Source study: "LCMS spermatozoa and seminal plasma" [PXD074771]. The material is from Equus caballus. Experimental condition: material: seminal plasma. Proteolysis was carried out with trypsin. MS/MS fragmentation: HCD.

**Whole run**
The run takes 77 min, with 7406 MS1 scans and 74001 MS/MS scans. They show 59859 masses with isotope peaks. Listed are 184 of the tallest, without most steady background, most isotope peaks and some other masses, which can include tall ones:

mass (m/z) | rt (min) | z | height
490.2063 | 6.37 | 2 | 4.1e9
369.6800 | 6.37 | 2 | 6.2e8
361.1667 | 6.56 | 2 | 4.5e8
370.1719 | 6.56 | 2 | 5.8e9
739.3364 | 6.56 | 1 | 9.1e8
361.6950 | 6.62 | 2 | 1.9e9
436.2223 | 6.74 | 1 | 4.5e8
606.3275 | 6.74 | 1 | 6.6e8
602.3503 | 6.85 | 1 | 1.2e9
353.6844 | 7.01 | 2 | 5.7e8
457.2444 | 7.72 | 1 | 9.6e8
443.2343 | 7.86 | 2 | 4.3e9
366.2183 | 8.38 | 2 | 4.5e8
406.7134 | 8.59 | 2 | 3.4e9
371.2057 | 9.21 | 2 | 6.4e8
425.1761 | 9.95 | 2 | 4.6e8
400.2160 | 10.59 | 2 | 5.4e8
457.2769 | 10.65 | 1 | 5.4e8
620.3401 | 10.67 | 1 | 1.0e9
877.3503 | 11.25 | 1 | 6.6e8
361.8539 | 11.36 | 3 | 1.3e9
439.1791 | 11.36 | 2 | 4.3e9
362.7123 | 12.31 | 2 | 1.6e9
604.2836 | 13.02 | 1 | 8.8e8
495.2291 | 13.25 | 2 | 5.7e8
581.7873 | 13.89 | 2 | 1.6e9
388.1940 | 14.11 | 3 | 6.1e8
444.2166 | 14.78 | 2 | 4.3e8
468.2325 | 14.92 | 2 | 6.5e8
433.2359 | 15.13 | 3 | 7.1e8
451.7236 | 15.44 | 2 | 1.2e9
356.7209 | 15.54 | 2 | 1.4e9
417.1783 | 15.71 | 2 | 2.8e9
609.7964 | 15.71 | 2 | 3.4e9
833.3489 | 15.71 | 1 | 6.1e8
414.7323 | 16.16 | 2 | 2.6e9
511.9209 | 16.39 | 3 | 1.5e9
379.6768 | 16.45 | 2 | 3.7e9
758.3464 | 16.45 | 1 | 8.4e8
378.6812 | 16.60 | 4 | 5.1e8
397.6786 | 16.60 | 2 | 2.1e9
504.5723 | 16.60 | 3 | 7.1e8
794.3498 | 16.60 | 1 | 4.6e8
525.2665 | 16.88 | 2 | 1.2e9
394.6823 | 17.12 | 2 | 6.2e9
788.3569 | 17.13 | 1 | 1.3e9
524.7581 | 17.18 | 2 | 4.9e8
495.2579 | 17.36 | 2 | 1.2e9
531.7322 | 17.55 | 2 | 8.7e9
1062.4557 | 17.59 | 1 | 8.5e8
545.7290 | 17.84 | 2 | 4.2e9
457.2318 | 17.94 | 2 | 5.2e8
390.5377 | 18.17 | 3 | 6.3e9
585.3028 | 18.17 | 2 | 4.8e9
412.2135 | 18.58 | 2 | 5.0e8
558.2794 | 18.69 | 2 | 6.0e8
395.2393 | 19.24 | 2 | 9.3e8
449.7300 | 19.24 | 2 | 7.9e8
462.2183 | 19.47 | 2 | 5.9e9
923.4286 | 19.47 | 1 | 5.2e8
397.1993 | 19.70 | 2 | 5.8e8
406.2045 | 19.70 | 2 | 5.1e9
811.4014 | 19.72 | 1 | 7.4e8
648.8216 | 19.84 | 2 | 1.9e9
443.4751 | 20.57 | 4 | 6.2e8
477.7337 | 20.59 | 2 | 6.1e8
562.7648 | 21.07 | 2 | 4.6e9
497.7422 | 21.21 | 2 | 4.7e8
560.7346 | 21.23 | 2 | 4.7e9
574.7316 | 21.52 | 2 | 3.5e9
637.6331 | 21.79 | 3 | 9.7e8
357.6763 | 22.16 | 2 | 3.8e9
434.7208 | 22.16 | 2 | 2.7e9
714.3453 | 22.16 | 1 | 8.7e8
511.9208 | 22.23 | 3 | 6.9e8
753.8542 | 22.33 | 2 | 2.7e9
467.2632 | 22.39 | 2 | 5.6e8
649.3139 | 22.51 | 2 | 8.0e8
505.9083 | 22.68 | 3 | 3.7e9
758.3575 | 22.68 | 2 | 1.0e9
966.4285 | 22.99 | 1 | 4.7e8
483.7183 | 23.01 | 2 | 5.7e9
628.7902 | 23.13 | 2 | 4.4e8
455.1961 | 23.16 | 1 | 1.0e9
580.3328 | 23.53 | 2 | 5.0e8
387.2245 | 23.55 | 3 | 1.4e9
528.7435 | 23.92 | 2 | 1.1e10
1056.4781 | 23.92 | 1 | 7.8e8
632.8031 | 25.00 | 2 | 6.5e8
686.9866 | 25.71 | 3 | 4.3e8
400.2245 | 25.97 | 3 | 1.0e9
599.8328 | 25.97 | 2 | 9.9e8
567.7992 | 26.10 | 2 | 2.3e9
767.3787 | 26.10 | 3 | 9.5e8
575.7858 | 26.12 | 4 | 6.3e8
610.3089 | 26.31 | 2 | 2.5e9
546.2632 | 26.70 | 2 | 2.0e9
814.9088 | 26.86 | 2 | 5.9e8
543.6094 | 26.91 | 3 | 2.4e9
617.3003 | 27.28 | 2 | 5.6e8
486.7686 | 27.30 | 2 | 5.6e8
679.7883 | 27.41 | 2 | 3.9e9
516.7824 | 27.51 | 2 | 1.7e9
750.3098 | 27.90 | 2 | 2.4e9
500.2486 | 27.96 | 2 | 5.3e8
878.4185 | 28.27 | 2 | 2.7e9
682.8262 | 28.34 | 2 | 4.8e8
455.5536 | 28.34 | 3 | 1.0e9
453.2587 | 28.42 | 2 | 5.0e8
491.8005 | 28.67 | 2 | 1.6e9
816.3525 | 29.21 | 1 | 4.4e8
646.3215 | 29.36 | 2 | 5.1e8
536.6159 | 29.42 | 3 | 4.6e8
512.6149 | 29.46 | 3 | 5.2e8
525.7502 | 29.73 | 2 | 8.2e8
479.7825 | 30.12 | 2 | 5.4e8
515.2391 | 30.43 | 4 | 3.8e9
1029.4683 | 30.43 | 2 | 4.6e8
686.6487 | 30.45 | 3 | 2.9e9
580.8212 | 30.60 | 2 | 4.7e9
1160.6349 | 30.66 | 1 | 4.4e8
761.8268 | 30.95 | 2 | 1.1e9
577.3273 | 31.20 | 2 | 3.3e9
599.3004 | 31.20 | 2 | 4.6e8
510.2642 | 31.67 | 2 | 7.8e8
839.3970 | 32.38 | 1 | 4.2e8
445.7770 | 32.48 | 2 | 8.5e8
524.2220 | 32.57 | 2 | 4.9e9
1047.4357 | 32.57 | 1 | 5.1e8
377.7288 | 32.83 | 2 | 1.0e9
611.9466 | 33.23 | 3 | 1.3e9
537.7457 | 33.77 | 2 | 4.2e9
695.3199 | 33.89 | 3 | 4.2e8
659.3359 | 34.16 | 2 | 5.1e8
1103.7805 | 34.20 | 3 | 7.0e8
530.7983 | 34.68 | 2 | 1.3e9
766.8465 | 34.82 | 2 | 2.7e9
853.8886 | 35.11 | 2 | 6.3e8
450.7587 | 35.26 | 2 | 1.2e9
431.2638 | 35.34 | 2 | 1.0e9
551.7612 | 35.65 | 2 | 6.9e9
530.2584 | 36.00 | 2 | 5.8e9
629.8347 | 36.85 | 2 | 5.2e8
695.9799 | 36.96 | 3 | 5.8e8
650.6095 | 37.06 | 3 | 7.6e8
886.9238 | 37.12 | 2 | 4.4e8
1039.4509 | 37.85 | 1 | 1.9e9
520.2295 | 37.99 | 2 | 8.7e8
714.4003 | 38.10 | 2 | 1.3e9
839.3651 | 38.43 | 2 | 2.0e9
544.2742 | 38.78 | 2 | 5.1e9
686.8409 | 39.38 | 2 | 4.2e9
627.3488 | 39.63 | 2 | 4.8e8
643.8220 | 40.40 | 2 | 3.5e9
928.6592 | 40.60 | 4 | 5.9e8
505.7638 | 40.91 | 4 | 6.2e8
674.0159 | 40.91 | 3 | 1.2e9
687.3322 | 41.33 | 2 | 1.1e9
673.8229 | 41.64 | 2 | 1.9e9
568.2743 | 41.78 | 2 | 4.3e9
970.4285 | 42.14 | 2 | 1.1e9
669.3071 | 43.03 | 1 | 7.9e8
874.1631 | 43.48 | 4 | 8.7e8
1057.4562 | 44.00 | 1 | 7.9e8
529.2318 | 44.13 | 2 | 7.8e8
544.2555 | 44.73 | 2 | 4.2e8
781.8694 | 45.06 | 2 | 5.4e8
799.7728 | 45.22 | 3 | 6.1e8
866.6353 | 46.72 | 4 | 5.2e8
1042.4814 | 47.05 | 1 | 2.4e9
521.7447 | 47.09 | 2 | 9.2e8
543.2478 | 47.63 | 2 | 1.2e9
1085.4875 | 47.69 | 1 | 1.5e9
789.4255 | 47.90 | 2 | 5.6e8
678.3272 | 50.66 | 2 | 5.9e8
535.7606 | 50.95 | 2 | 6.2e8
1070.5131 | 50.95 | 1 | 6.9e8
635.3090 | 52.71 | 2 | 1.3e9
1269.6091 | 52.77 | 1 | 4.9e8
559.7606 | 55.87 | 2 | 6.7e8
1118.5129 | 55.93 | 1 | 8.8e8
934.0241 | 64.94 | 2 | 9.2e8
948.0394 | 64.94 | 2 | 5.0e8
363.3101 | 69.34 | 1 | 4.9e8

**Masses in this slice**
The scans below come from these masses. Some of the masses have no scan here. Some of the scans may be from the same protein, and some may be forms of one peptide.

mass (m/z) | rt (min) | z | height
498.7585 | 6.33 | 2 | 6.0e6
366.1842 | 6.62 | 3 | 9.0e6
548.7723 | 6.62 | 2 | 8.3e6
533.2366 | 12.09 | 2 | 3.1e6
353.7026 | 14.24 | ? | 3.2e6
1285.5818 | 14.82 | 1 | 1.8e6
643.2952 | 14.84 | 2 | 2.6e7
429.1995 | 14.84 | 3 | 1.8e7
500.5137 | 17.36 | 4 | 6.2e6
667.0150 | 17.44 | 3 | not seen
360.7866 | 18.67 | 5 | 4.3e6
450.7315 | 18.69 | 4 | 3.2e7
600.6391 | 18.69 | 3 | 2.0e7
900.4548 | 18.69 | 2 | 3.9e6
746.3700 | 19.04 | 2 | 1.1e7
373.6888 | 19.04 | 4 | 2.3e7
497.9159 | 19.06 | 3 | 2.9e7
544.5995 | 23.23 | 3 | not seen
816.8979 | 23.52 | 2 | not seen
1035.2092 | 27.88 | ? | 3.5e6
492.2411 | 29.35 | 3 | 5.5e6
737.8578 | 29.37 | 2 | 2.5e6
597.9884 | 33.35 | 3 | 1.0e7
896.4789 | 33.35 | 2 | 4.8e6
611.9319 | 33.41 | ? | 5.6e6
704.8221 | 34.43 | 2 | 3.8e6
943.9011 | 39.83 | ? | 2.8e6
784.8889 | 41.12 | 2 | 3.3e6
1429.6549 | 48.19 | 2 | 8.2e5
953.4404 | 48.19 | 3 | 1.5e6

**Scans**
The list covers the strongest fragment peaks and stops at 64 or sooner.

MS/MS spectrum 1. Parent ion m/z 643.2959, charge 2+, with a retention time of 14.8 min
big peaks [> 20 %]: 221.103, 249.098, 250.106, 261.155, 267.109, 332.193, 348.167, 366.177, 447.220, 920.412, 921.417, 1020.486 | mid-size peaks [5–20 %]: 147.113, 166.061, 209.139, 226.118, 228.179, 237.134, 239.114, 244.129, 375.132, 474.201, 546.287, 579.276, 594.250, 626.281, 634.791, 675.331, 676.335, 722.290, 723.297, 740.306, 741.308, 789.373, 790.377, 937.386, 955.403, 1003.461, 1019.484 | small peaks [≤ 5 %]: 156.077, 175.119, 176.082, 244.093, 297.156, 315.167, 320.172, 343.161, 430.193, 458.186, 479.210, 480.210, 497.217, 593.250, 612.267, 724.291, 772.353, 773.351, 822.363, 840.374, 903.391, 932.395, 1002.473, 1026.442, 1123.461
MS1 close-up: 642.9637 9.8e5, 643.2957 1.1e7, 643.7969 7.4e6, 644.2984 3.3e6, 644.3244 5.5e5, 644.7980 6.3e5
Peak assignments: {"147.113": "y1", "261.155": "y2", "332.193": "y3", "447.220": "y4", "546.287": "y5", "675.331": "y6", "789.373": "y7", "920.412": "y8", "1019.484": "y9", "267.109": "b2", "366.177": "b3", "497.217": "b4", "740.306": "b6", "244.129": "y2-NH3", "315.167": "y3-NH3", "430.193": "y4-NH3", "772.353": "y7-NH3", "903.391": "y8-NH3", "249.098": "b2-H2O", "348.167": "b3-H2O", "479.210": "b4-H2O", "593.250": "b5-H2O", "722.290": "b6-H2O", "239.114": "a2", "209.139": "internal HV-CO", "237.134": "internal HV", "244.093": "internal NE", "343.161": "internal NEV", "375.132": "internal MNE", "458.186": "internal NEVD", "474.201": "internal VMNE"}
Candidate peptides:
  EHVMNEVDANK: almost certain

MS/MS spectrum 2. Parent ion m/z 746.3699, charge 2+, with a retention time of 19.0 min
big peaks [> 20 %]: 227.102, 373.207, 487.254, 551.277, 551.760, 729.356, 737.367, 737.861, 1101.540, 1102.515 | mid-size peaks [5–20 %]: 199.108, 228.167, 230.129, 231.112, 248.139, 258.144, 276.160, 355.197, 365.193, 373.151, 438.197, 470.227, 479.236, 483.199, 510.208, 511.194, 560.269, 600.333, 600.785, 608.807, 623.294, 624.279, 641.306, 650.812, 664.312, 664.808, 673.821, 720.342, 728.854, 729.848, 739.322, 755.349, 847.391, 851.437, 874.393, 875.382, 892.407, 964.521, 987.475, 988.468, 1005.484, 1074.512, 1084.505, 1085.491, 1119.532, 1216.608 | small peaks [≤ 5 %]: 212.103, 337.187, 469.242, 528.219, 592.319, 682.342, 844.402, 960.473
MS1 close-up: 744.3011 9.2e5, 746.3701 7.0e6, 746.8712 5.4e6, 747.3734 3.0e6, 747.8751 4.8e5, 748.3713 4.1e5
Peak assignments: {"276.160": "y2", "373.207": "y3", "487.254": "y4", "600.333": "y5", "851.437": "y7", "964.521": "y8", "682.342": "y11++", "528.219": "b4", "641.306": "b5", "755.349": "b6", "892.407": "b7", "1005.484": "b8", "1119.532": "b9", "560.269": "b9++", "608.807": "b10++", "258.144": "y2-H2O", "355.197": "y3-H2O", "469.242": "y4-H2O", "470.227": "y4-NH3", "673.821": "y11-NH3++", "373.151": "b3-H2O", "510.208": "b4-H2O", "511.194": "b4-NH3", "623.294": "b5-H2O", "624.279": "b5-NH3", "874.393": "b7-H2O", "875.382": "b7-NH3", "438.197": "b7-NH3++", "987.475": "b8-H2O", "988.468": "b8-NH3", "1101.540": "b9-H2O", "1102.515": "b9-NH3", "551.760": "b9-NH3++", "664.312": "b11-H2O++", "664.808": "b11-NH3++", "248.139": "a2", "737.367": "parent-H2O++", "737.861": "parent-NH3++", "199.108": "internal PE-CO", "212.103": "internal NP", "227.102": "internal PE", "365.193": "internal HLN", "479.236": "internal NHLN"}
Candidate peptides:
  QFDHLNHLNPEK: almost certain

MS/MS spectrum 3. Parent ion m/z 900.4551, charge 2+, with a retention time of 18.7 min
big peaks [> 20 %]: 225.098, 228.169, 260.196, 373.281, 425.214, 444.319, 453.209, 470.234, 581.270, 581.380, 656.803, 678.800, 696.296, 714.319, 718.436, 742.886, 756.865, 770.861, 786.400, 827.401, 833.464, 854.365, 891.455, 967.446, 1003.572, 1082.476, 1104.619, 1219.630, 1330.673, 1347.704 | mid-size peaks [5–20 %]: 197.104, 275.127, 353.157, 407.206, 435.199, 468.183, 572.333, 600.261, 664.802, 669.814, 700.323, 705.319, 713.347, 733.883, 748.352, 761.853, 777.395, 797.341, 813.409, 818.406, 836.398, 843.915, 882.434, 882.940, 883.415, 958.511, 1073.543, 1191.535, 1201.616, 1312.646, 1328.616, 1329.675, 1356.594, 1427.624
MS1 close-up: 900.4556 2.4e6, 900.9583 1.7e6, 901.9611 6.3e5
Peak assignments: {"260.196": "y2", "373.281": "y3", "444.319": "y4", "581.380": "y5", "718.436": "y6", "833.464": "y7", "1003.572": "y9", "1104.619": "y10", "1347.704": "y12", "742.886": "y13++", "786.400": "y14++", "843.915": "y15++", "453.209": "b4", "581.270": "b5", "696.296": "b6", "797.341": "b7", "854.365": "b8", "967.446": "b9", "1082.476": "b10", "1356.594": "b12", "678.800": "b12++", "1427.624": "b13", "714.319": "b13++", "770.861": "b14++", "827.401": "b15++", "1330.673": "y12-NH3", "733.883": "y13-H2O++", "777.395": "y14-H2O++", "435.199": "b4-H2O", "705.319": "b13-H2O++", "761.853": "b14-H2O++", "425.214": "a4", "891.455": "parent-H2O++", "197.104": "internal SH-CO", "225.098": "internal SH", "275.127": "internal HH", "353.157": "internal SHQ", "468.183": "internal DSHQ"}
Candidate peptides:
  LDSHQDTGIDHHALLK: almost certain

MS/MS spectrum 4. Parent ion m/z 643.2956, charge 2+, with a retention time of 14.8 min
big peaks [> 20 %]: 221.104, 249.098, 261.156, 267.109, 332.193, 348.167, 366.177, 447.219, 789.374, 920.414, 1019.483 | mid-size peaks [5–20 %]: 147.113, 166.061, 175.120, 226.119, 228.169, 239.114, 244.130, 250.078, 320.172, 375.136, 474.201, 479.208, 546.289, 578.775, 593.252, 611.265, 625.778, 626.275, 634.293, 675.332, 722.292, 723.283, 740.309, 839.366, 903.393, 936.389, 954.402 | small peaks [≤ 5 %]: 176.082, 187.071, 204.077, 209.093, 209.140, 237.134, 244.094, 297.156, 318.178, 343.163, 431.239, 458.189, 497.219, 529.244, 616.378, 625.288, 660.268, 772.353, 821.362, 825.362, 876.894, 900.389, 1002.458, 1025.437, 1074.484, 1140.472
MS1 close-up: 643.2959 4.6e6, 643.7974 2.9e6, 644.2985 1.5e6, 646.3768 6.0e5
Same precursor as scan 1 and at about the same time. Shared peaks include that scan's y2, y3, y4, y5, y6, y7, y8 and y9.
Peak assignments: {"147.113": "y1", "261.156": "y2", "332.193": "y3", "447.219": "y4", "546.289": "y5", "675.332": "y6", "789.374": "y7", "920.414": "y8", "1019.483": "y9", "578.775": "y10++", "267.109": "b2", "366.177": "b3", "497.219": "b4", "611.265": "b5", "740.309": "b6", "839.366": "b7", "954.402": "b8", "1025.437": "b9", "244.130": "y2-NH3", "772.353": "y7-NH3", "903.393": "y8-NH3", "1002.458": "y9-NH3", "249.098": "b2-H2O", "348.167": "b3-H2O", "479.208": "b4-H2O", "593.252": "b5-H2O", "722.292": "b6-H2O", "723.283": "b6-NH3", "821.362": "b7-H2O", "936.389": "b8-H2O", "239.114": "a2", "634.293": "parent-H2O++", "187.071": "internal DA", "209.140": "internal HV-CO", "237.134": "internal HV", "244.094": "internal NE", "343.163": "internal NEV", "375.136": "internal MNE", "458.189": "internal NEVD", "474.201": "internal VMNE"}
Candidate peptides:
  EHVMNEVDANK: almost certain

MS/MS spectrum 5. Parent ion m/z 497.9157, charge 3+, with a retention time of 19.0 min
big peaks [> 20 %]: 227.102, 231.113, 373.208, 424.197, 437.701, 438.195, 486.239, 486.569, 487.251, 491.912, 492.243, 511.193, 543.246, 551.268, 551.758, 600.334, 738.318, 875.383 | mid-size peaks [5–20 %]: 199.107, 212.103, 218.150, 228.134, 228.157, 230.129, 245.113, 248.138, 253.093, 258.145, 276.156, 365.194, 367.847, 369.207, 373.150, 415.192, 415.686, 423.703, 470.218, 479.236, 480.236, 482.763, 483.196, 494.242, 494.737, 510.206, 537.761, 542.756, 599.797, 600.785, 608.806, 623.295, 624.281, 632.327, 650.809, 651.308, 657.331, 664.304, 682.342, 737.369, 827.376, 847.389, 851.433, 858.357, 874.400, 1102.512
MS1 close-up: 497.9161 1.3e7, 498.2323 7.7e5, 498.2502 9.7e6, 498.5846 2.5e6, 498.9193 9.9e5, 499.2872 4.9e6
Same neutral mass as scan 2, in a different charge state and at about the same time. Recurring here: scan 2's y2, y3, y4, y5, y7 and y11++.
Peak assignments: {"276.156": "y2", "373.208": "y3", "487.251": "y4", "600.334": "y5", "851.433": "y7", "482.763": "y8++", "682.342": "y11++", "258.145": "y2-H2O", "470.218": "y4-NH3", "373.150": "b3-H2O", "510.206": "b4-H2O", "511.193": "b4-NH3", "623.295": "b5-H2O", "624.281": "b5-NH3", "738.318": "b6-NH3", "874.400": "b7-H2O", "875.383": "b7-NH3", "437.701": "b7-H2O++", "438.195": "b7-NH3++", "494.242": "b8-H2O++", "494.737": "b8-NH3++", "1102.512": "b9-NH3", "551.268": "b9-H2O++", "551.758": "b9-NH3++", "599.797": "b10-H2O++", "664.304": "b11-H2O++", "248.138": "a2", "491.912": "parent-H2O+++", "492.243": "parent-NH3+++", "199.107": "internal PE-CO", "212.103": "internal NP", "227.102": "internal PE", "228.134": "internal LN", "253.093": "internal DH", "365.194": "internal HLN", "479.236": "internal NHLN"}
Candidate peptides:
  QFDHLNHLNPEK: almost certain

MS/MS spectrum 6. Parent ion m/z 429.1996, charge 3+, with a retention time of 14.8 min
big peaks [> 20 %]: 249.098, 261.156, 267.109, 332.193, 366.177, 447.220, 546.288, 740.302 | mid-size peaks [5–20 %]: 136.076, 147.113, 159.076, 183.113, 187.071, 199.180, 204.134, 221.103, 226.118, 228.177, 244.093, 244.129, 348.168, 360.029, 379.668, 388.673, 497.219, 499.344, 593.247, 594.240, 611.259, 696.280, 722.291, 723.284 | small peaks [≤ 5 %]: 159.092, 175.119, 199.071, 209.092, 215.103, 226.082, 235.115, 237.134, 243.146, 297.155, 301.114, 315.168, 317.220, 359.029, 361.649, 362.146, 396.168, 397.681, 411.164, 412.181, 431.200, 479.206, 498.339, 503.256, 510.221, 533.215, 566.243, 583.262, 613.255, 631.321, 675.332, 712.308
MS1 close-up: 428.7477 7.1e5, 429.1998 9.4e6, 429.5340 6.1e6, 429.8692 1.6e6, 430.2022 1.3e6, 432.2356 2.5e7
The same neutral mass as scan 1, at another charge and at about the same time. Recurring here: that scan's b4, b6, y1, y2, y3, y4, y5 and y6.
Peak assignments: {"147.113": "y1", "261.156": "y2", "332.193": "y3", "447.220": "y4", "546.288": "y5", "675.332": "y6", "267.109": "b2", "366.177": "b3", "497.219": "b4", "611.259": "b5", "740.302": "b6", "243.146": "y2-H2O", "244.129": "y2-NH3", "315.168": "y3-NH3", "249.098": "b2-H2O", "348.168": "b3-H2O", "479.206": "b4-H2O", "593.247": "b5-H2O", "594.240": "b5-NH3", "722.291": "b6-H2O", "361.649": "b6-H2O++", "583.262": "a5", "712.308": "a6", "159.076": "internal DA-CO", "187.071": "internal DA", "215.103": "internal VD", "226.082": "internal NE-H2O", "237.134": "internal HV", "244.093": "internal NE", "301.114": "internal DAN"}
Candidate peptides:
  EHVMNEVDANK: almost certain

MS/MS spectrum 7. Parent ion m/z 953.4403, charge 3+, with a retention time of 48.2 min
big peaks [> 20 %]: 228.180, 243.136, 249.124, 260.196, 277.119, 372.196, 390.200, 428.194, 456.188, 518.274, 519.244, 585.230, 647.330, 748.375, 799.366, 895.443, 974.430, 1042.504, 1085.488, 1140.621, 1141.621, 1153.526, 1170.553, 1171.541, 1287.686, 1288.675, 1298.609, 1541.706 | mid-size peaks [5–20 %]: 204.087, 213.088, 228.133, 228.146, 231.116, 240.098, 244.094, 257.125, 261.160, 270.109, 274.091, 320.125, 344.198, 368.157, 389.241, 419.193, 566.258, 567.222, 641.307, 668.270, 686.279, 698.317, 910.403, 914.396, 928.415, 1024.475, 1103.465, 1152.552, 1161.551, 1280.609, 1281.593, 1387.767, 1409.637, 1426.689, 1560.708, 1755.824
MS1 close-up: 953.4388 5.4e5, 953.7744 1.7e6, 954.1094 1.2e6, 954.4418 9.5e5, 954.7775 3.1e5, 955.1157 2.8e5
Peak assignments: {"260.196": "y2", "389.241": "y3", "518.274": "y4", "647.330": "y5", "748.375": "y6", "895.443": "y7", "1042.504": "y8", "1170.553": "y9", "1298.609": "y10", "1426.689": "y11", "1541.706": "y12", "1755.824": "y14", "277.119": "b2", "390.200": "b3", "519.244": "b4", "974.430": "b8", "1103.465": "b9", "1560.708": "b13", "1152.552": "y9-H2O", "1153.526": "y9-NH3", "1280.609": "y10-H2O", "1281.593": "y10-NH3", "641.307": "y10-NH3++", "1409.637": "y11-NH3", "1161.551": "y19-H2O++", "372.196": "b3-H2O", "249.124": "a2", "213.088": "internal PD", "243.136": "internal LE", "244.094": "internal DQ", "257.125": "internal QQ", "261.160": "internal FL", "270.109": "internal PDG", "456.188": "internal PDGW", "585.230": "internal PDGWE", "686.279": "internal PDGWET"}
Candidate peptides:
  EFLEPDGWETLDQQQFFTEEELK: almost certain

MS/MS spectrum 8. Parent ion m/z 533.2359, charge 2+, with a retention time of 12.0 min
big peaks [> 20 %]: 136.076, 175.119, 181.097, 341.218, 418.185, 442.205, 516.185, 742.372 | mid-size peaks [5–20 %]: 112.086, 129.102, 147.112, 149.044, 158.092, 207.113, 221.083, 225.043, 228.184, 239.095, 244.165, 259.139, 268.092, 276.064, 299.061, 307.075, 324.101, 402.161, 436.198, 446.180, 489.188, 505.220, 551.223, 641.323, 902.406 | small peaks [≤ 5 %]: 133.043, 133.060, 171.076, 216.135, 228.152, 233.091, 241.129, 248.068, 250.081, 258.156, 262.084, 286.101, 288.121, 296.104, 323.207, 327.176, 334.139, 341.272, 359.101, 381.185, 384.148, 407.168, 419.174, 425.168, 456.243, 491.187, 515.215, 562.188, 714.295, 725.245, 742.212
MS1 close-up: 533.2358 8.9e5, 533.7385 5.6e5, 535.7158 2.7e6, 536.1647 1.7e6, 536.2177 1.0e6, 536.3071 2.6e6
Peak assignments: {"147.112": "y1", "244.165": "y2", "341.218": "y3", "456.243": "y4", "641.323": "y6", "742.372": "y7", "902.406": "y8", "324.101": "b2", "725.245": "b6", "129.102": "y1-H2O", "323.207": "y3-H2O", "296.104": "a2", "262.084": "internal C(+57.02)T", "402.161": "internal TGQD", "133.043": "Imm-C(cam)", "136.076": "Imm-Y"}
Candidate peptides:
  YC(+57.02)TGQDPPK: almost certain

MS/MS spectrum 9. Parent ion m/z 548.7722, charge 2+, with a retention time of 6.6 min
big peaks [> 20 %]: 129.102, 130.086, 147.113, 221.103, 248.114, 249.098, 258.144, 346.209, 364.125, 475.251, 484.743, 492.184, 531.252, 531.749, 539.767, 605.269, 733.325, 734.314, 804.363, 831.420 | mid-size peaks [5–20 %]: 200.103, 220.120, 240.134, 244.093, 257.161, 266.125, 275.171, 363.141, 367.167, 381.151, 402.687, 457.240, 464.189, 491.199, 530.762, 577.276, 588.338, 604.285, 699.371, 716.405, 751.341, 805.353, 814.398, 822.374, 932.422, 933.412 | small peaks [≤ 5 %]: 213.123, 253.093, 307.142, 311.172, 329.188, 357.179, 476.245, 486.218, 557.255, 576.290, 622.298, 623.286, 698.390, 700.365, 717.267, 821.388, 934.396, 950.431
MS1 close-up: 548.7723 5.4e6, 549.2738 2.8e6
Peak assignments: {"147.113": "y1", "275.171": "y2", "346.209": "y3", "475.251": "y4", "588.338": "y5", "831.420": "y7", "484.743": "y8++", "266.125": "b2", "381.151": "b3", "622.298": "b5", "751.341": "b6", "822.374": "b7", "950.431": "b8", "129.102": "y1-H2O", "130.086": "y1-NH3", "257.161": "y2-H2O", "258.144": "y2-NH3", "457.240": "y4-H2O", "698.390": "y6-H2O", "699.371": "y6-NH3", "814.398": "y7-NH3", "248.114": "b2-H2O", "249.098": "b2-NH3", "363.141": "b3-H2O", "364.125": "b3-NH3", "491.199": "b4-H2O", "492.184": "b4-NH3", "604.285": "b5-H2O", "605.269": "b5-NH3", "733.325": "b6-H2O", "734.314": "b6-NH3", "367.167": "b6-H2O++", "804.363": "b7-H2O", "805.353": "b7-NH3", "402.687": "b7-H2O++", "932.422": "b8-H2O", "933.412": "b8-NH3", "539.767": "parent-H2O++", "200.103": "internal AQ", "244.093": "internal DQ", "253.093": "internal HD", "357.179": "internal DQL", "486.218": "internal DQLE"}
Candidate peptides:
  QHDQLEAQK: almost certain

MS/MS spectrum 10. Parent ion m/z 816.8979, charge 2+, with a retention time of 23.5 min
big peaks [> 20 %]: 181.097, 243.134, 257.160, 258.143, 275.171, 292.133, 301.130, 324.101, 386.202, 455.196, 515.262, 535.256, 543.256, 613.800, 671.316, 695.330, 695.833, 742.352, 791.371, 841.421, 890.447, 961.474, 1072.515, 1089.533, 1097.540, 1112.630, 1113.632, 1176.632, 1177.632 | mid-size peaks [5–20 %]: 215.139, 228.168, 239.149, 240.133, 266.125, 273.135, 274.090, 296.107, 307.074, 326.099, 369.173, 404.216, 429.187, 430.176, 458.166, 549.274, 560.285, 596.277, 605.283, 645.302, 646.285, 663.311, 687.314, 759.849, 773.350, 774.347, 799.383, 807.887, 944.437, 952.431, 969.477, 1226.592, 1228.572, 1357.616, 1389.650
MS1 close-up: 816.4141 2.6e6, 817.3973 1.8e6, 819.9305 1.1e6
Peak assignments: {"275.171": "y2", "404.216": "y3", "535.256": "y4", "663.311": "y5", "791.371": "y6", "890.447": "y7", "961.474": "y8", "1089.533": "y9", "1226.592": "y10", "613.800": "y10++", "1389.650": "y11", "695.330": "y11++", "759.849": "y12++", "243.134": "b2", "543.256": "b4", "671.316": "b5", "742.352": "b6", "841.421": "b7", "969.477": "b8", "1097.540": "b9", "549.274": "b9++", "1228.572": "b10", "1357.616": "b11", "257.160": "y2-H2O", "258.143": "y2-NH3", "386.202": "y3-H2O", "645.302": "y5-H2O", "646.285": "y5-NH3", "773.350": "y6-H2O", "774.347": "y6-NH3", "944.437": "y8-NH3", "1072.515": "y9-NH3", "605.283": "y10-NH3++", "215.139": "a2", "515.262": "a4", "807.887": "parent-NH3++", "266.125": "internal HQ", "273.135": "internal YH-CO", "301.130": "internal YH", "429.187": "internal YHQ", "695.833": "y11++ isotope"}
Candidate peptides:
  LEYHQAVQQMEQK at M+1: almost certain

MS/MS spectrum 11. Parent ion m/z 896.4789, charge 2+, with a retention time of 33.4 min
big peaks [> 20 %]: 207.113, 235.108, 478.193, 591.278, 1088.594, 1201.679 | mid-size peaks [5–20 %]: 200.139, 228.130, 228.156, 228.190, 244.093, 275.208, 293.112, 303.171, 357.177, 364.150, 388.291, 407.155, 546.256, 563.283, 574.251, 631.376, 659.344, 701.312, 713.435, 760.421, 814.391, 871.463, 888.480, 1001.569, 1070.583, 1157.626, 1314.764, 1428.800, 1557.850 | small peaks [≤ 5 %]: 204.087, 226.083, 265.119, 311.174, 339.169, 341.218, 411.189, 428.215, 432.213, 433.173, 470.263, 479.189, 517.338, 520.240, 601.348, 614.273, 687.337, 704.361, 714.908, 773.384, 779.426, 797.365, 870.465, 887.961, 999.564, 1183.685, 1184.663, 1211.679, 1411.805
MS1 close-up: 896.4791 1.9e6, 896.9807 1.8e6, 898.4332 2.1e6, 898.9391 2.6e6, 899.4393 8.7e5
Peak assignments: {"275.208": "y2", "388.291": "y3", "517.338": "y4", "631.376": "y5", "760.421": "y6", "888.480": "y7", "1001.569": "y8", "1088.594": "y9", "1201.679": "y10", "601.348": "y10++", "1314.764": "y11", "1428.800": "y12", "714.908": "y12++", "1557.850": "y13", "779.426": "y13++", "235.108": "b2", "364.150": "b3", "478.193": "b4", "591.278": "b5", "704.361": "b6", "870.465": "y7-H2O", "1070.583": "y9-H2O", "1184.663": "y10-NH3", "574.251": "b5-NH3", "687.337": "b6-NH3", "773.384": "b7-H2O", "207.113": "a2", "563.283": "a5", "887.961": "parent-NH3++", "226.083": "internal EN-H2O", "244.093": "internal EN", "265.119": "internal YE-CO", "293.112": "internal YE", "339.169": "internal ENL-H2O", "341.218": "internal NLI", "357.177": "internal ENL", "407.155": "internal YEN", "470.263": "internal ENLI", "520.240": "internal YENL"}
Candidate peptides:
  AYENLISLQENELKK: almost certain

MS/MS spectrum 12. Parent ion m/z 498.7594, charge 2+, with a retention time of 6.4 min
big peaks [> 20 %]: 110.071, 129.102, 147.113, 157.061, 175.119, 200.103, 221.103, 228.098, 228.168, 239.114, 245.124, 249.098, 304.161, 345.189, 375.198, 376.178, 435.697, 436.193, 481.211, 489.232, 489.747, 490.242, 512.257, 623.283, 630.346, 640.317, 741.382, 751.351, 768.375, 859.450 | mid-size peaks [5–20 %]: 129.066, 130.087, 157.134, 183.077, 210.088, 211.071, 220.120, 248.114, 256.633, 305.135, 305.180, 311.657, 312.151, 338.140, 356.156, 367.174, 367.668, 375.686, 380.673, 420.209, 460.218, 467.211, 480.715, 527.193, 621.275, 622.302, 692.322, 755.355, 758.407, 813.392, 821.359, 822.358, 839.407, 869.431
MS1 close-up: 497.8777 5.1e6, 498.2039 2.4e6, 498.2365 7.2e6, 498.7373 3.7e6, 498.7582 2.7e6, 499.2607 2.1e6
Peak assignments: {"147.113": "y1", "305.180": "y3", "630.346": "y6", "758.407": "y7", "859.450": "y8", "239.114": "b2", "367.174": "b3", "129.102": "y1-H2O", "130.087": "y1-NH3", "741.382": "y7-NH3", "221.103": "b2-H2O", "489.747": "parent-H2O++", "490.242": "parent-NH3++", "110.071": "Imm-H"}
Candidate peptides:
  HTQPVESAK: almost certain

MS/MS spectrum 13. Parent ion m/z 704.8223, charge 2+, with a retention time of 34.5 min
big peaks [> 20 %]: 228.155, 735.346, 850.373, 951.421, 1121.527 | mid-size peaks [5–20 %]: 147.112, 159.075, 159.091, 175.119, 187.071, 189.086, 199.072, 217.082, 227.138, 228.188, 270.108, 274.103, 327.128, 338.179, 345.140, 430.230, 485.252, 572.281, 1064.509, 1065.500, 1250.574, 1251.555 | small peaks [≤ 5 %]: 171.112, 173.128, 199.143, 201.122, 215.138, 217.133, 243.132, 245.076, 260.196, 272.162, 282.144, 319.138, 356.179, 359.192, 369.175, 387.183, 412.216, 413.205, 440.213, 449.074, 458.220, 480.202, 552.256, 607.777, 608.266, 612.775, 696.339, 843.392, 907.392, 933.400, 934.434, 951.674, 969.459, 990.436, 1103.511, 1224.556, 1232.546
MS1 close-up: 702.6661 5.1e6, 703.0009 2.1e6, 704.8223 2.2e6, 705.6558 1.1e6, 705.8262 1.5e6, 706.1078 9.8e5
Peak assignments: {"175.119": "y1", "338.179": "y2", "485.252": "y3", "572.281": "y4", "735.346": "y5", "850.373": "y6", "951.421": "y7", "1064.509": "y8", "1121.527": "y9", "1250.574": "y10", "159.075": "b2", "345.140": "b4", "458.220": "b5", "933.400": "y7-H2O", "1103.511": "y9-H2O", "552.256": "y9-H2O++", "1232.546": "y10-H2O", "270.108": "b3-H2O", "327.128": "b4-H2O", "440.213": "b5-H2O", "430.230": "a5", "171.112": "internal GL", "187.071": "internal EG", "189.086": "internal SE-CO", "199.072": "internal SE-H2O", "215.138": "internal LT", "217.082": "internal SE", "272.162": "internal GLT", "274.103": "internal SEG"}
Candidate peptides:
  ASEGLTDYSFYR: almost certain

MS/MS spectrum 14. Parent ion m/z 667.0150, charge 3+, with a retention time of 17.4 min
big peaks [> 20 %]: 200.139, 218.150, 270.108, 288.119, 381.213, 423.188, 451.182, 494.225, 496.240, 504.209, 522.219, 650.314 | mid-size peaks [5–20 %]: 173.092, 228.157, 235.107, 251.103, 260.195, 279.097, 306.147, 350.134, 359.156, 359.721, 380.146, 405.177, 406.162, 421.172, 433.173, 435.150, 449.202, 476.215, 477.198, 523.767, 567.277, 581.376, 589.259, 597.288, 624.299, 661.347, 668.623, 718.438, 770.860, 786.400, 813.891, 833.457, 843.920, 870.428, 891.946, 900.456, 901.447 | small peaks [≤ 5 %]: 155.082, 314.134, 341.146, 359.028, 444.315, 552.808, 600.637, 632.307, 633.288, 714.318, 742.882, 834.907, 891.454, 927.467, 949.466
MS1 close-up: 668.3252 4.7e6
Against scan 3, this peptide measures about 199.13 Da heavier. Shared peaks include scan 3's y2, y4, y5, y6, y7, y13++, y14++ and y15++. Shifted by that mass, divided by the ion's charge: that scan's b13++ to 813.891 (b15++ here), b14++ to 870.428 (b16++ here).
Peak assignments: {"260.195": "y2", "444.315": "y4", "581.376": "y5", "718.438": "y6", "359.721": "y6++", "833.457": "y7", "552.808": "y10++", "742.882": "y13++", "786.400": "y14++", "843.920": "y15++", "900.456": "y16++", "600.637": "y16+++", "200.139": "b2", "813.891": "b15++", "870.428": "b16++", "834.907": "y15-H2O++", "891.454": "y16-H2O++", "891.946": "y16-NH3++", "632.307": "b12-H2O++", "661.347": "parent-NH3+++"}
Candidate peptides:
  AKLDSHQDTGIDHHALLK: highly likely

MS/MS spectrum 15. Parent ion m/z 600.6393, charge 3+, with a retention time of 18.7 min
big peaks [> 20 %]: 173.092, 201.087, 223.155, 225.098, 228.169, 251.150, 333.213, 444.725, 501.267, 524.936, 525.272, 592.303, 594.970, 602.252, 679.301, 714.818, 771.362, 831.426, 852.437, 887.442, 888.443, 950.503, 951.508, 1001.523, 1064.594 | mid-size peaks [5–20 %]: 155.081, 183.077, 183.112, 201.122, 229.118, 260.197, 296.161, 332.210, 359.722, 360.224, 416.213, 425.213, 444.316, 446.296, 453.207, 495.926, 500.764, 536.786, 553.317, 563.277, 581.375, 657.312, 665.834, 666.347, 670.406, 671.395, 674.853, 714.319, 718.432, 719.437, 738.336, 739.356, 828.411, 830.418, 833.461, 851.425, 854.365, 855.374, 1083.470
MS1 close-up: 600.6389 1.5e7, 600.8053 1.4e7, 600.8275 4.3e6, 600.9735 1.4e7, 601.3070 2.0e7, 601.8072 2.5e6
The same neutral mass as scan 3, at another charge and at about the same time. Recurring here: scan 3's b4, b8, b13++, y2, y4, y5, y6 and y7.
Peak assignments: {"260.197": "y2", "444.316": "y4", "581.375": "y5", "718.432": "y6", "359.722": "y6++", "833.461": "y7", "229.118": "b2", "453.207": "b4", "854.365": "b8", "714.319": "b13++", "665.834": "y12-NH3++", "201.122": "a2", "425.213": "a4", "594.970": "parent-NH3+++"}
Candidate peptides:
  LDSHQDTGIDHHALLK: highly likely
Likely co-fragmented peptide: EALGC(+57.02)SHLSVK (2+, m/z 600.81): b2 201.087, y3 333.213, y4 446.296, y7 830.418, y8 887.442

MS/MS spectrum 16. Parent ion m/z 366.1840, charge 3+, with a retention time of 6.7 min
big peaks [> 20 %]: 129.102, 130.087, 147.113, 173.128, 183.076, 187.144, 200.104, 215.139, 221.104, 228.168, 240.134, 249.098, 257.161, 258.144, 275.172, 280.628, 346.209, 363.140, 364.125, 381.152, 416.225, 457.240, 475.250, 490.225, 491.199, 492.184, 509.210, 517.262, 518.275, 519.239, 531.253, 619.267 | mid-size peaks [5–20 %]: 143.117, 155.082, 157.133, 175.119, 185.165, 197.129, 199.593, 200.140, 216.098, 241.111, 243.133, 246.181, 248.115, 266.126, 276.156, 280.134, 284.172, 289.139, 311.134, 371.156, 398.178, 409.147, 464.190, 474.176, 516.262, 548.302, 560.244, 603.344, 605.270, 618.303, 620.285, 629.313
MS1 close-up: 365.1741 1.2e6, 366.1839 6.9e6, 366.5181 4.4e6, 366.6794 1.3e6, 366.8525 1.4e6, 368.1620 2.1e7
Same neutral mass as scan 9, in a different charge state and at about the same time. Recurring here: that scan's b2, b3, y1, y2, y3 and y4.
Peak assignments: {"147.113": "y1", "275.172": "y2", "346.209": "y3", "475.250": "y4", "266.126": "b2", "381.152": "b3", "509.210": "b4", "129.102": "y1-H2O", "130.087": "y1-NH3", "257.161": "y2-H2O", "258.144": "y2-NH3", "457.240": "y4-H2O", "248.115": "b2-H2O", "249.098": "b2-NH3", "363.140": "b3-H2O", "364.125": "b3-NH3", "491.199": "b4-H2O", "492.184": "b4-NH3", "605.270": "b5-NH3", "200.104": "internal AQ", "215.139": "internal LE-CO", "243.133": "internal LE"}
Candidate peptides:
  QHDQLEAQK: almost certain

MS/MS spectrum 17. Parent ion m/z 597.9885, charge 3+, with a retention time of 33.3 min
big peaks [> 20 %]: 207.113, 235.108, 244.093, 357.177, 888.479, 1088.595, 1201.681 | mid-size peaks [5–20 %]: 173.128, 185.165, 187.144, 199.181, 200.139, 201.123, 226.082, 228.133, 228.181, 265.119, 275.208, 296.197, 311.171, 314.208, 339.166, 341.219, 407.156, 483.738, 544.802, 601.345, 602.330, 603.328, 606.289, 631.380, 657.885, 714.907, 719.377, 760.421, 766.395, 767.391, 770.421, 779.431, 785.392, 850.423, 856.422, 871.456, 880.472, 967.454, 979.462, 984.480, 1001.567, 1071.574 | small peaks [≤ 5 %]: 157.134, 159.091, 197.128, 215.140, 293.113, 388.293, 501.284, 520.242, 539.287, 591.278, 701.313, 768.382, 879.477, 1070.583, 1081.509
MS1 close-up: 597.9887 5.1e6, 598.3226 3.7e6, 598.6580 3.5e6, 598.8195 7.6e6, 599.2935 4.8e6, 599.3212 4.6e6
The same neutral mass as scan 11, at another charge and at about the same time. Shared peaks include that scan's y6, y7, y8, y9, y10, y10++, y12++ and y13++.
Peak assignments: {"275.208": "y2", "388.293": "y3", "631.380": "y5", "760.421": "y6", "888.479": "y7", "1001.567": "y8", "501.284": "y8++", "1088.595": "y9", "544.802": "y9++", "1201.681": "y10", "601.345": "y10++", "657.885": "y11++", "714.907": "y12++", "779.431": "y13++", "235.108": "b2", "591.278": "b5", "871.456": "y7-NH3", "1070.583": "y9-H2O", "1071.574": "y9-NH3", "770.421": "y13-H2O++", "207.113": "a2", "173.128": "internal IS-CO", "200.139": "internal NL-CO", "201.123": "internal IS", "226.082": "internal EN-H2O", "228.133": "internal NL", "244.093": "internal EN", "265.119": "internal YE-CO", "293.113": "internal YE", "296.197": "internal LIS-H2O", "314.208": "internal LIS", "339.166": "internal ENL-H2O", "341.219": "internal NLI", "357.177": "internal ENL", "407.156": "internal YEN", "520.242": "internal YENL"}
Candidate peptides:
  AYENLISLQENELKK: almost certain
Likely co-fragmented peptide: LTEMIC(+57.02)GELK (2+, m/z 597.30): b2 215.140, y5 606.289, y6 719.377, y7 850.423, y8 979.462

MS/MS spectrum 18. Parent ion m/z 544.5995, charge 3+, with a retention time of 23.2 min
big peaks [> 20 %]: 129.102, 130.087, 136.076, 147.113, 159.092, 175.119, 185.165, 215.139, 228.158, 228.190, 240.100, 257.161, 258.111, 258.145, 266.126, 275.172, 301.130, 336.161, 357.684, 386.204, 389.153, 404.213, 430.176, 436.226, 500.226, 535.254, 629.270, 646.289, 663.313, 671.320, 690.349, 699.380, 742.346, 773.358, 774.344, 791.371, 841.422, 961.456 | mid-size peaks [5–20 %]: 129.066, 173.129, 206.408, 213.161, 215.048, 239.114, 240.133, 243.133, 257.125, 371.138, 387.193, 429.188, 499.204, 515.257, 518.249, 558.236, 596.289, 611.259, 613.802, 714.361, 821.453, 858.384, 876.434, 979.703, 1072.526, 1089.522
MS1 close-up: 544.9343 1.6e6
Peak assignments: {"147.113": "y1", "275.172": "y2", "404.213": "y3", "535.254": "y4", "663.313": "y5", "791.371": "y6", "1089.522": "y9", "613.802": "y10++", "243.133": "b2", "671.320": "b5", "336.161": "b5++", "742.346": "b6", "841.422": "b7", "129.102": "y1-H2O", "130.087": "y1-NH3", "257.161": "y2-H2O", "258.145": "y2-NH3", "386.204": "y3-H2O", "387.193": "y3-NH3", "646.289": "y5-NH3", "773.358": "y6-H2O", "774.344": "y6-NH3", "1072.526": "y9-NH3", "215.139": "a2", "714.361": "a6", "257.125": "internal QQ", "266.126": "internal HQ", "301.130": "internal YH", "429.188": "internal YHQ", "500.226": "internal YHQA", "136.076": "Imm-Y"}
Candidate peptides:
  LEYHQAVQQMEQK: almost certain

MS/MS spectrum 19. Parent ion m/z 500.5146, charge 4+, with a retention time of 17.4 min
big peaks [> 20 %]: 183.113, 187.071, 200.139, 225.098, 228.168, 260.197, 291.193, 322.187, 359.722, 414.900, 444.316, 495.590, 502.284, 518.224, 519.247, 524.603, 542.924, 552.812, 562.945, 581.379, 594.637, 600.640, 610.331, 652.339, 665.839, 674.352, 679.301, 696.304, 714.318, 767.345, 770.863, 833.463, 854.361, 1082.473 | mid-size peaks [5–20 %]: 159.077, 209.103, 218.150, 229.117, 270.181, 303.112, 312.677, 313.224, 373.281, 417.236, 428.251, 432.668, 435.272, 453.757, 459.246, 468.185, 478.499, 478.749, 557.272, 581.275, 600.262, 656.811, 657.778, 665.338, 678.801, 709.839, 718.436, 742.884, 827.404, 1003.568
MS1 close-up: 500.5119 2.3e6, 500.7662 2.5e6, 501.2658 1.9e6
Same neutral mass as scan 14, at another charge and at about the same time. Recurring here: that scan's y4, y5, y6, y6++, y7, y10++, y13++ and y16+++.
Peak assignments: {"260.197": "y2", "373.281": "y3", "444.316": "y4", "581.379": "y5", "291.193": "y5++", "718.436": "y6", "359.722": "y6++", "833.463": "y7", "417.236": "y7++", "1003.568": "y9", "502.284": "y9++", "552.812": "y10++", "610.331": "y11++", "674.352": "y12++", "742.884": "y13++", "495.590": "y13+++", "524.603": "y14+++", "562.945": "y15+++", "600.640": "y16+++", "200.139": "b2", "313.224": "b3", "428.251": "b4", "652.339": "b6", "709.839": "b13++", "519.247": "b14+++", "542.924": "b15+++", "665.839": "y12-NH3++", "183.113": "b2-NH3", "159.077": "internal TG", "209.103": "internal HA", "225.098": "internal SH", "229.117": "internal LD", "322.187": "internal HAL", "435.272": "internal HALL", "459.246": "internal HHAL", "468.185": "internal DSHQ"}
Candidate peptides:
  AKLDSHQDTGIDHHALLK: almost certain

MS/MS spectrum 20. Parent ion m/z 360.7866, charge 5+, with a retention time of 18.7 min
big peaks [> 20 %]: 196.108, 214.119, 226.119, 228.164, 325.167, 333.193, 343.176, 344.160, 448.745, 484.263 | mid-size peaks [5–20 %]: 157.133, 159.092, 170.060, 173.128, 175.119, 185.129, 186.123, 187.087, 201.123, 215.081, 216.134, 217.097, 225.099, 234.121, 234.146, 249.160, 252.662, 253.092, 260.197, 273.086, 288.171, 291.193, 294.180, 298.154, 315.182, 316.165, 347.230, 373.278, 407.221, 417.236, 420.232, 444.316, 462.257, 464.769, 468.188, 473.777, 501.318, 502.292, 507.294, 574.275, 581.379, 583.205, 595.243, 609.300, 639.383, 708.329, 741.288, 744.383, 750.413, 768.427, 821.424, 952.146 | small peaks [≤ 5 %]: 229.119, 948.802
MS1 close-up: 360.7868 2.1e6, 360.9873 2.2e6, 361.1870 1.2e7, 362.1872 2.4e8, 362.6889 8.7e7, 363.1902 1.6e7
Same neutral mass as scan 15, at another charge and at about the same time. Recurring here: that scan's b2, y2, y4 and y5.
Peak assignments: {"260.197": "y2", "373.278": "y3", "444.316": "y4", "581.379": "y5", "291.193": "y5++", "417.236": "y7++", "473.777": "y8++", "502.292": "y9++", "407.221": "y11+++", "229.119": "b2", "464.769": "y8-H2O++", "201.123": "a2"}
Candidate peptides:
  LDSHQDTGIDHHALLK: highly likely

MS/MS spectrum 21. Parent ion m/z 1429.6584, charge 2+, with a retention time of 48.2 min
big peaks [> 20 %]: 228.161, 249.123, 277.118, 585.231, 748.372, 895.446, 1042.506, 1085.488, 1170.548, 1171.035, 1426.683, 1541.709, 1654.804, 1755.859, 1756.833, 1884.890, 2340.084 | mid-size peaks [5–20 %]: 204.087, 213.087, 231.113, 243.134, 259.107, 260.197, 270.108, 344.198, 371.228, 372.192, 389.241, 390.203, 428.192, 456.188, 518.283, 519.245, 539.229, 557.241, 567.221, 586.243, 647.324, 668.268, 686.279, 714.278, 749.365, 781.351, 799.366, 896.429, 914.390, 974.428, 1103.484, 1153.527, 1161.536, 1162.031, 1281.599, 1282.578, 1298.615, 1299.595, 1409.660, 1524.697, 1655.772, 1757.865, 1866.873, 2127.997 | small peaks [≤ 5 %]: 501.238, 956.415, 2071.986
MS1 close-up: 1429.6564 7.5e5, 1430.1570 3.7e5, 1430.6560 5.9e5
The same neutral mass as scan 7, at another charge and at about the same time. Recurring here: scan 7's y5, y6, y7, y8, y10, y11, y12 and y14.
Peak assignments: {"260.197": "y2", "389.241": "y3", "518.283": "y4", "647.324": "y5", "748.372": "y6", "895.446": "y7", "1042.506": "y8", "1298.615": "y10", "1426.683": "y11", "1541.709": "y12", "1654.804": "y13", "1755.859": "y14", "1884.890": "y15", "2127.997": "y17", "2340.084": "y19", "277.118": "b2", "390.203": "b3", "519.245": "b4", "974.428": "b8", "1103.484": "b9", "371.228": "y3-H2O", "1153.527": "y9-NH3", "1281.599": "y10-NH3", "1409.660": "y11-NH3", "1524.697": "y12-NH3", "1866.873": "y15-H2O", "1161.536": "y19-H2O++", "1162.031": "y19-NH3++", "1282.578": "y21-H2O++", "259.107": "b2-H2O", "372.192": "b3-H2O", "501.238": "b4-H2O", "956.415": "b8-H2O", "1299.595": "b11-H2O", "249.123": "a2", "213.087": "internal PD", "243.134": "internal LE", "270.108": "internal PDG", "456.188": "internal PDGW", "585.231": "internal PDGWE", "686.279": "internal PDGWET"}
Candidate peptides:
  EFLEPDGWETLDQQQFFTEEELK: almost certain

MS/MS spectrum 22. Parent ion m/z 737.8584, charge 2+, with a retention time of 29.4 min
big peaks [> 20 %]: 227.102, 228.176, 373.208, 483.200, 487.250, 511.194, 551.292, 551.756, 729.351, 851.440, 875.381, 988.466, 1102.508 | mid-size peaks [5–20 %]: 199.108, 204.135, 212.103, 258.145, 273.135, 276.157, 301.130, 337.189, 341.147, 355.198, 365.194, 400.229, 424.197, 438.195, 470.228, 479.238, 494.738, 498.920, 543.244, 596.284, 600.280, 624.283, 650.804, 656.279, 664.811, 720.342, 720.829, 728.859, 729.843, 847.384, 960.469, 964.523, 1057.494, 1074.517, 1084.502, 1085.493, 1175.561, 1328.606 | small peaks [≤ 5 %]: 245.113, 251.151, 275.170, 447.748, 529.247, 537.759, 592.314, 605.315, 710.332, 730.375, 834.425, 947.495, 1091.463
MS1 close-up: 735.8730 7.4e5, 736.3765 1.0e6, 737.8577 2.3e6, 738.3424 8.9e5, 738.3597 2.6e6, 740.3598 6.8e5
Compared with scan 2, the neutral mass is about 17.02 Da lighter. Shared peaks include that scan's y2, y3, y4, y7 and y8. Shifted by that mass: that scan's b4 to 511.194, b5 to 624.283, b7 to 875.381, b8 to 988.466, b9 to 1102.508.
Peak assignments: {"276.157": "y2", "373.208": "y3", "487.250": "y4", "851.440": "y7", "964.523": "y8", "551.292": "y9++", "511.194": "b4", "624.283": "b5", "875.381": "b7", "438.195": "b7++", "988.466": "b8", "494.738": "b8++", "1102.508": "b9", "551.756": "b9++", "600.280": "b10++", "1328.606": "b11", "664.811": "b11++", "258.145": "y2-H2O", "355.198": "y3-H2O", "470.228": "y4-NH3", "947.495": "y8-NH3", "1084.502": "b9-H2O", "1085.493": "b9-NH3", "543.244": "b9-NH3++", "483.200": "a4", "596.284": "a5", "847.384": "a7", "960.469": "a8", "1074.517": "a9", "728.859": "parent-H2O++", "729.351": "parent-NH3++", "199.108": "internal PE-CO", "212.103": "internal NP", "227.102": "internal PE", "251.151": "internal HL", "341.147": "internal NPE", "365.194": "internal HLN", "479.238": "internal NHLN"}
Candidate peptides:
  (-17.03)-QFDHLNHLNPEK: almost certain

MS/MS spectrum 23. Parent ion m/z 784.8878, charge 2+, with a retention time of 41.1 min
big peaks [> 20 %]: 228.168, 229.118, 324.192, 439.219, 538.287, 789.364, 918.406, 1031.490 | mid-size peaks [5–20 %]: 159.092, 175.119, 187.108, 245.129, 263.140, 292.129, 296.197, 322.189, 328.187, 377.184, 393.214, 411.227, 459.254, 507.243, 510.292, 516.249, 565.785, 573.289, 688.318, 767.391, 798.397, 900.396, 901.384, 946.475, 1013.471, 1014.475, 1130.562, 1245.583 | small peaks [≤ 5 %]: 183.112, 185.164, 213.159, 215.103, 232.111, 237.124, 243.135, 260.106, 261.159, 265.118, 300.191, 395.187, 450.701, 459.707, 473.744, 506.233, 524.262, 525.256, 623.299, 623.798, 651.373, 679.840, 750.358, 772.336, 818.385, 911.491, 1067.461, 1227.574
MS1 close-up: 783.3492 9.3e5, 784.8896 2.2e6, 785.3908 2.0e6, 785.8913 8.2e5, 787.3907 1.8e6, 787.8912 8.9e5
Peak assignments: {"175.119": "y1", "322.189": "y2", "573.289": "y4", "688.318": "y5", "789.364": "y6", "395.187": "y6++", "918.406": "y7", "459.707": "y7++", "1031.490": "y8", "516.249": "y8++", "1130.562": "y9", "565.785": "y9++", "1245.583": "y10", "623.299": "y10++", "679.840": "y11++", "324.192": "b3", "439.219": "b4", "538.287": "b5", "651.373": "b6", "772.336": "y6-NH3", "900.396": "y7-H2O", "901.384": "y7-NH3", "450.701": "y7-H2O++", "1013.471": "y8-H2O", "507.243": "y8-H2O++", "1227.574": "y10-H2O", "183.112": "a2", "296.197": "a3", "510.292": "a5", "185.164": "internal VI-CO", "187.108": "internal DV-CO", "213.159": "internal VI", "215.103": "internal DV", "229.118": "internal ID", "243.135": "internal LE", "328.187": "internal VID", "623.798": "y10++ isotope", "1014.475": "y8-H2O isotope"}
Candidate peptides:
  (-17.03)-QVIDVLETDNHFR: almost certain

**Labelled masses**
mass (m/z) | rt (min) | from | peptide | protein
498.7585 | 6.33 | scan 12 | HTQPVESAK | NUCB2
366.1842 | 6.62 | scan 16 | QHDQLEAQK | NUCB2
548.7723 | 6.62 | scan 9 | QHDQLEAQK | NUCB2
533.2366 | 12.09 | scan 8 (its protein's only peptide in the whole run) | YC(+57.02)TGQDPPK | Fibronectin type-II domain-containing protein (A0A5F5PWY7) (rests on one peptide)
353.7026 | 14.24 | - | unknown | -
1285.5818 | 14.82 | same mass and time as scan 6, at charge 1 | EHVMNEVDANK | NUCB2
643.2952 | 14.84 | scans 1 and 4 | EHVMNEVDANK | NUCB2
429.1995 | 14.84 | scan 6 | EHVMNEVDANK | NUCB2
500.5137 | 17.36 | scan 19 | AKLDSHQDTGIDHHALLK | NUCB2
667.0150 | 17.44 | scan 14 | AKLDSHQDTGIDHHALLK | NUCB2
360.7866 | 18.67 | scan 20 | LDSHQDTGIDHHALLK | NUCB2
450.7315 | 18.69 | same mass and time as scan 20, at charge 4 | LDSHQDTGIDHHALLK | NUCB2
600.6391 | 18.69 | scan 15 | LDSHQDTGIDHHALLK | NUCB2
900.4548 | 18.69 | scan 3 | LDSHQDTGIDHHALLK | NUCB2
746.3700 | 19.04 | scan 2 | QFDHLNHLNPEK | NUCB2
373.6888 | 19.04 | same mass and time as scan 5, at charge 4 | QFDHLNHLNPEK | NUCB2
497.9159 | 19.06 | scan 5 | QFDHLNHLNPEK | NUCB2
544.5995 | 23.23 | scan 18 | LEYHQAVQQMEQK | NUCB2
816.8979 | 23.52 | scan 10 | LEYHQAVQQMEQK at M+1 | NUCB2
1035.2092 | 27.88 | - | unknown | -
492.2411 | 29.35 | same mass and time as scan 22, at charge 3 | (-17.03)-QFDHLNHLNPEK | NUCB2
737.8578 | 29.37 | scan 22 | (-17.03)-QFDHLNHLNPEK | NUCB2
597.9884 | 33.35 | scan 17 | AYENLISLQENELKK | NUCB2
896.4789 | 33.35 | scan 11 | AYENLISLQENELKK | NUCB2
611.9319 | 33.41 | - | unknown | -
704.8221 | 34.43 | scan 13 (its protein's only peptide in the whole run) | ASEGLTDYSFYR | IZUMO1 (rests on one peptide)
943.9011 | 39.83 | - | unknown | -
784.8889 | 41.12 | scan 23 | (-17.03)-QVIDVLETDNHFR | NUCB2
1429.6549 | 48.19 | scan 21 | EFLEPDGWETLDQQQFFTEEELK | NUCB2
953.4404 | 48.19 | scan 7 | EFLEPDGWETLDQQQFFTEEELK | NUCB2

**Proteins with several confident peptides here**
- Scans 1, 2, 3, 4, 5, 6, 7, 9, 10, 11, 12, 14, 15, 16, 17, 18, 19, 20, 21, 22 and 23: 10 peptides of Nucleobindin 2 (NUCB2, A0A9L0TMZ6). These scans cover residues 36-44, 60-72, 120-149, 299-309, 326-363 and 378-399 of its 509 residues.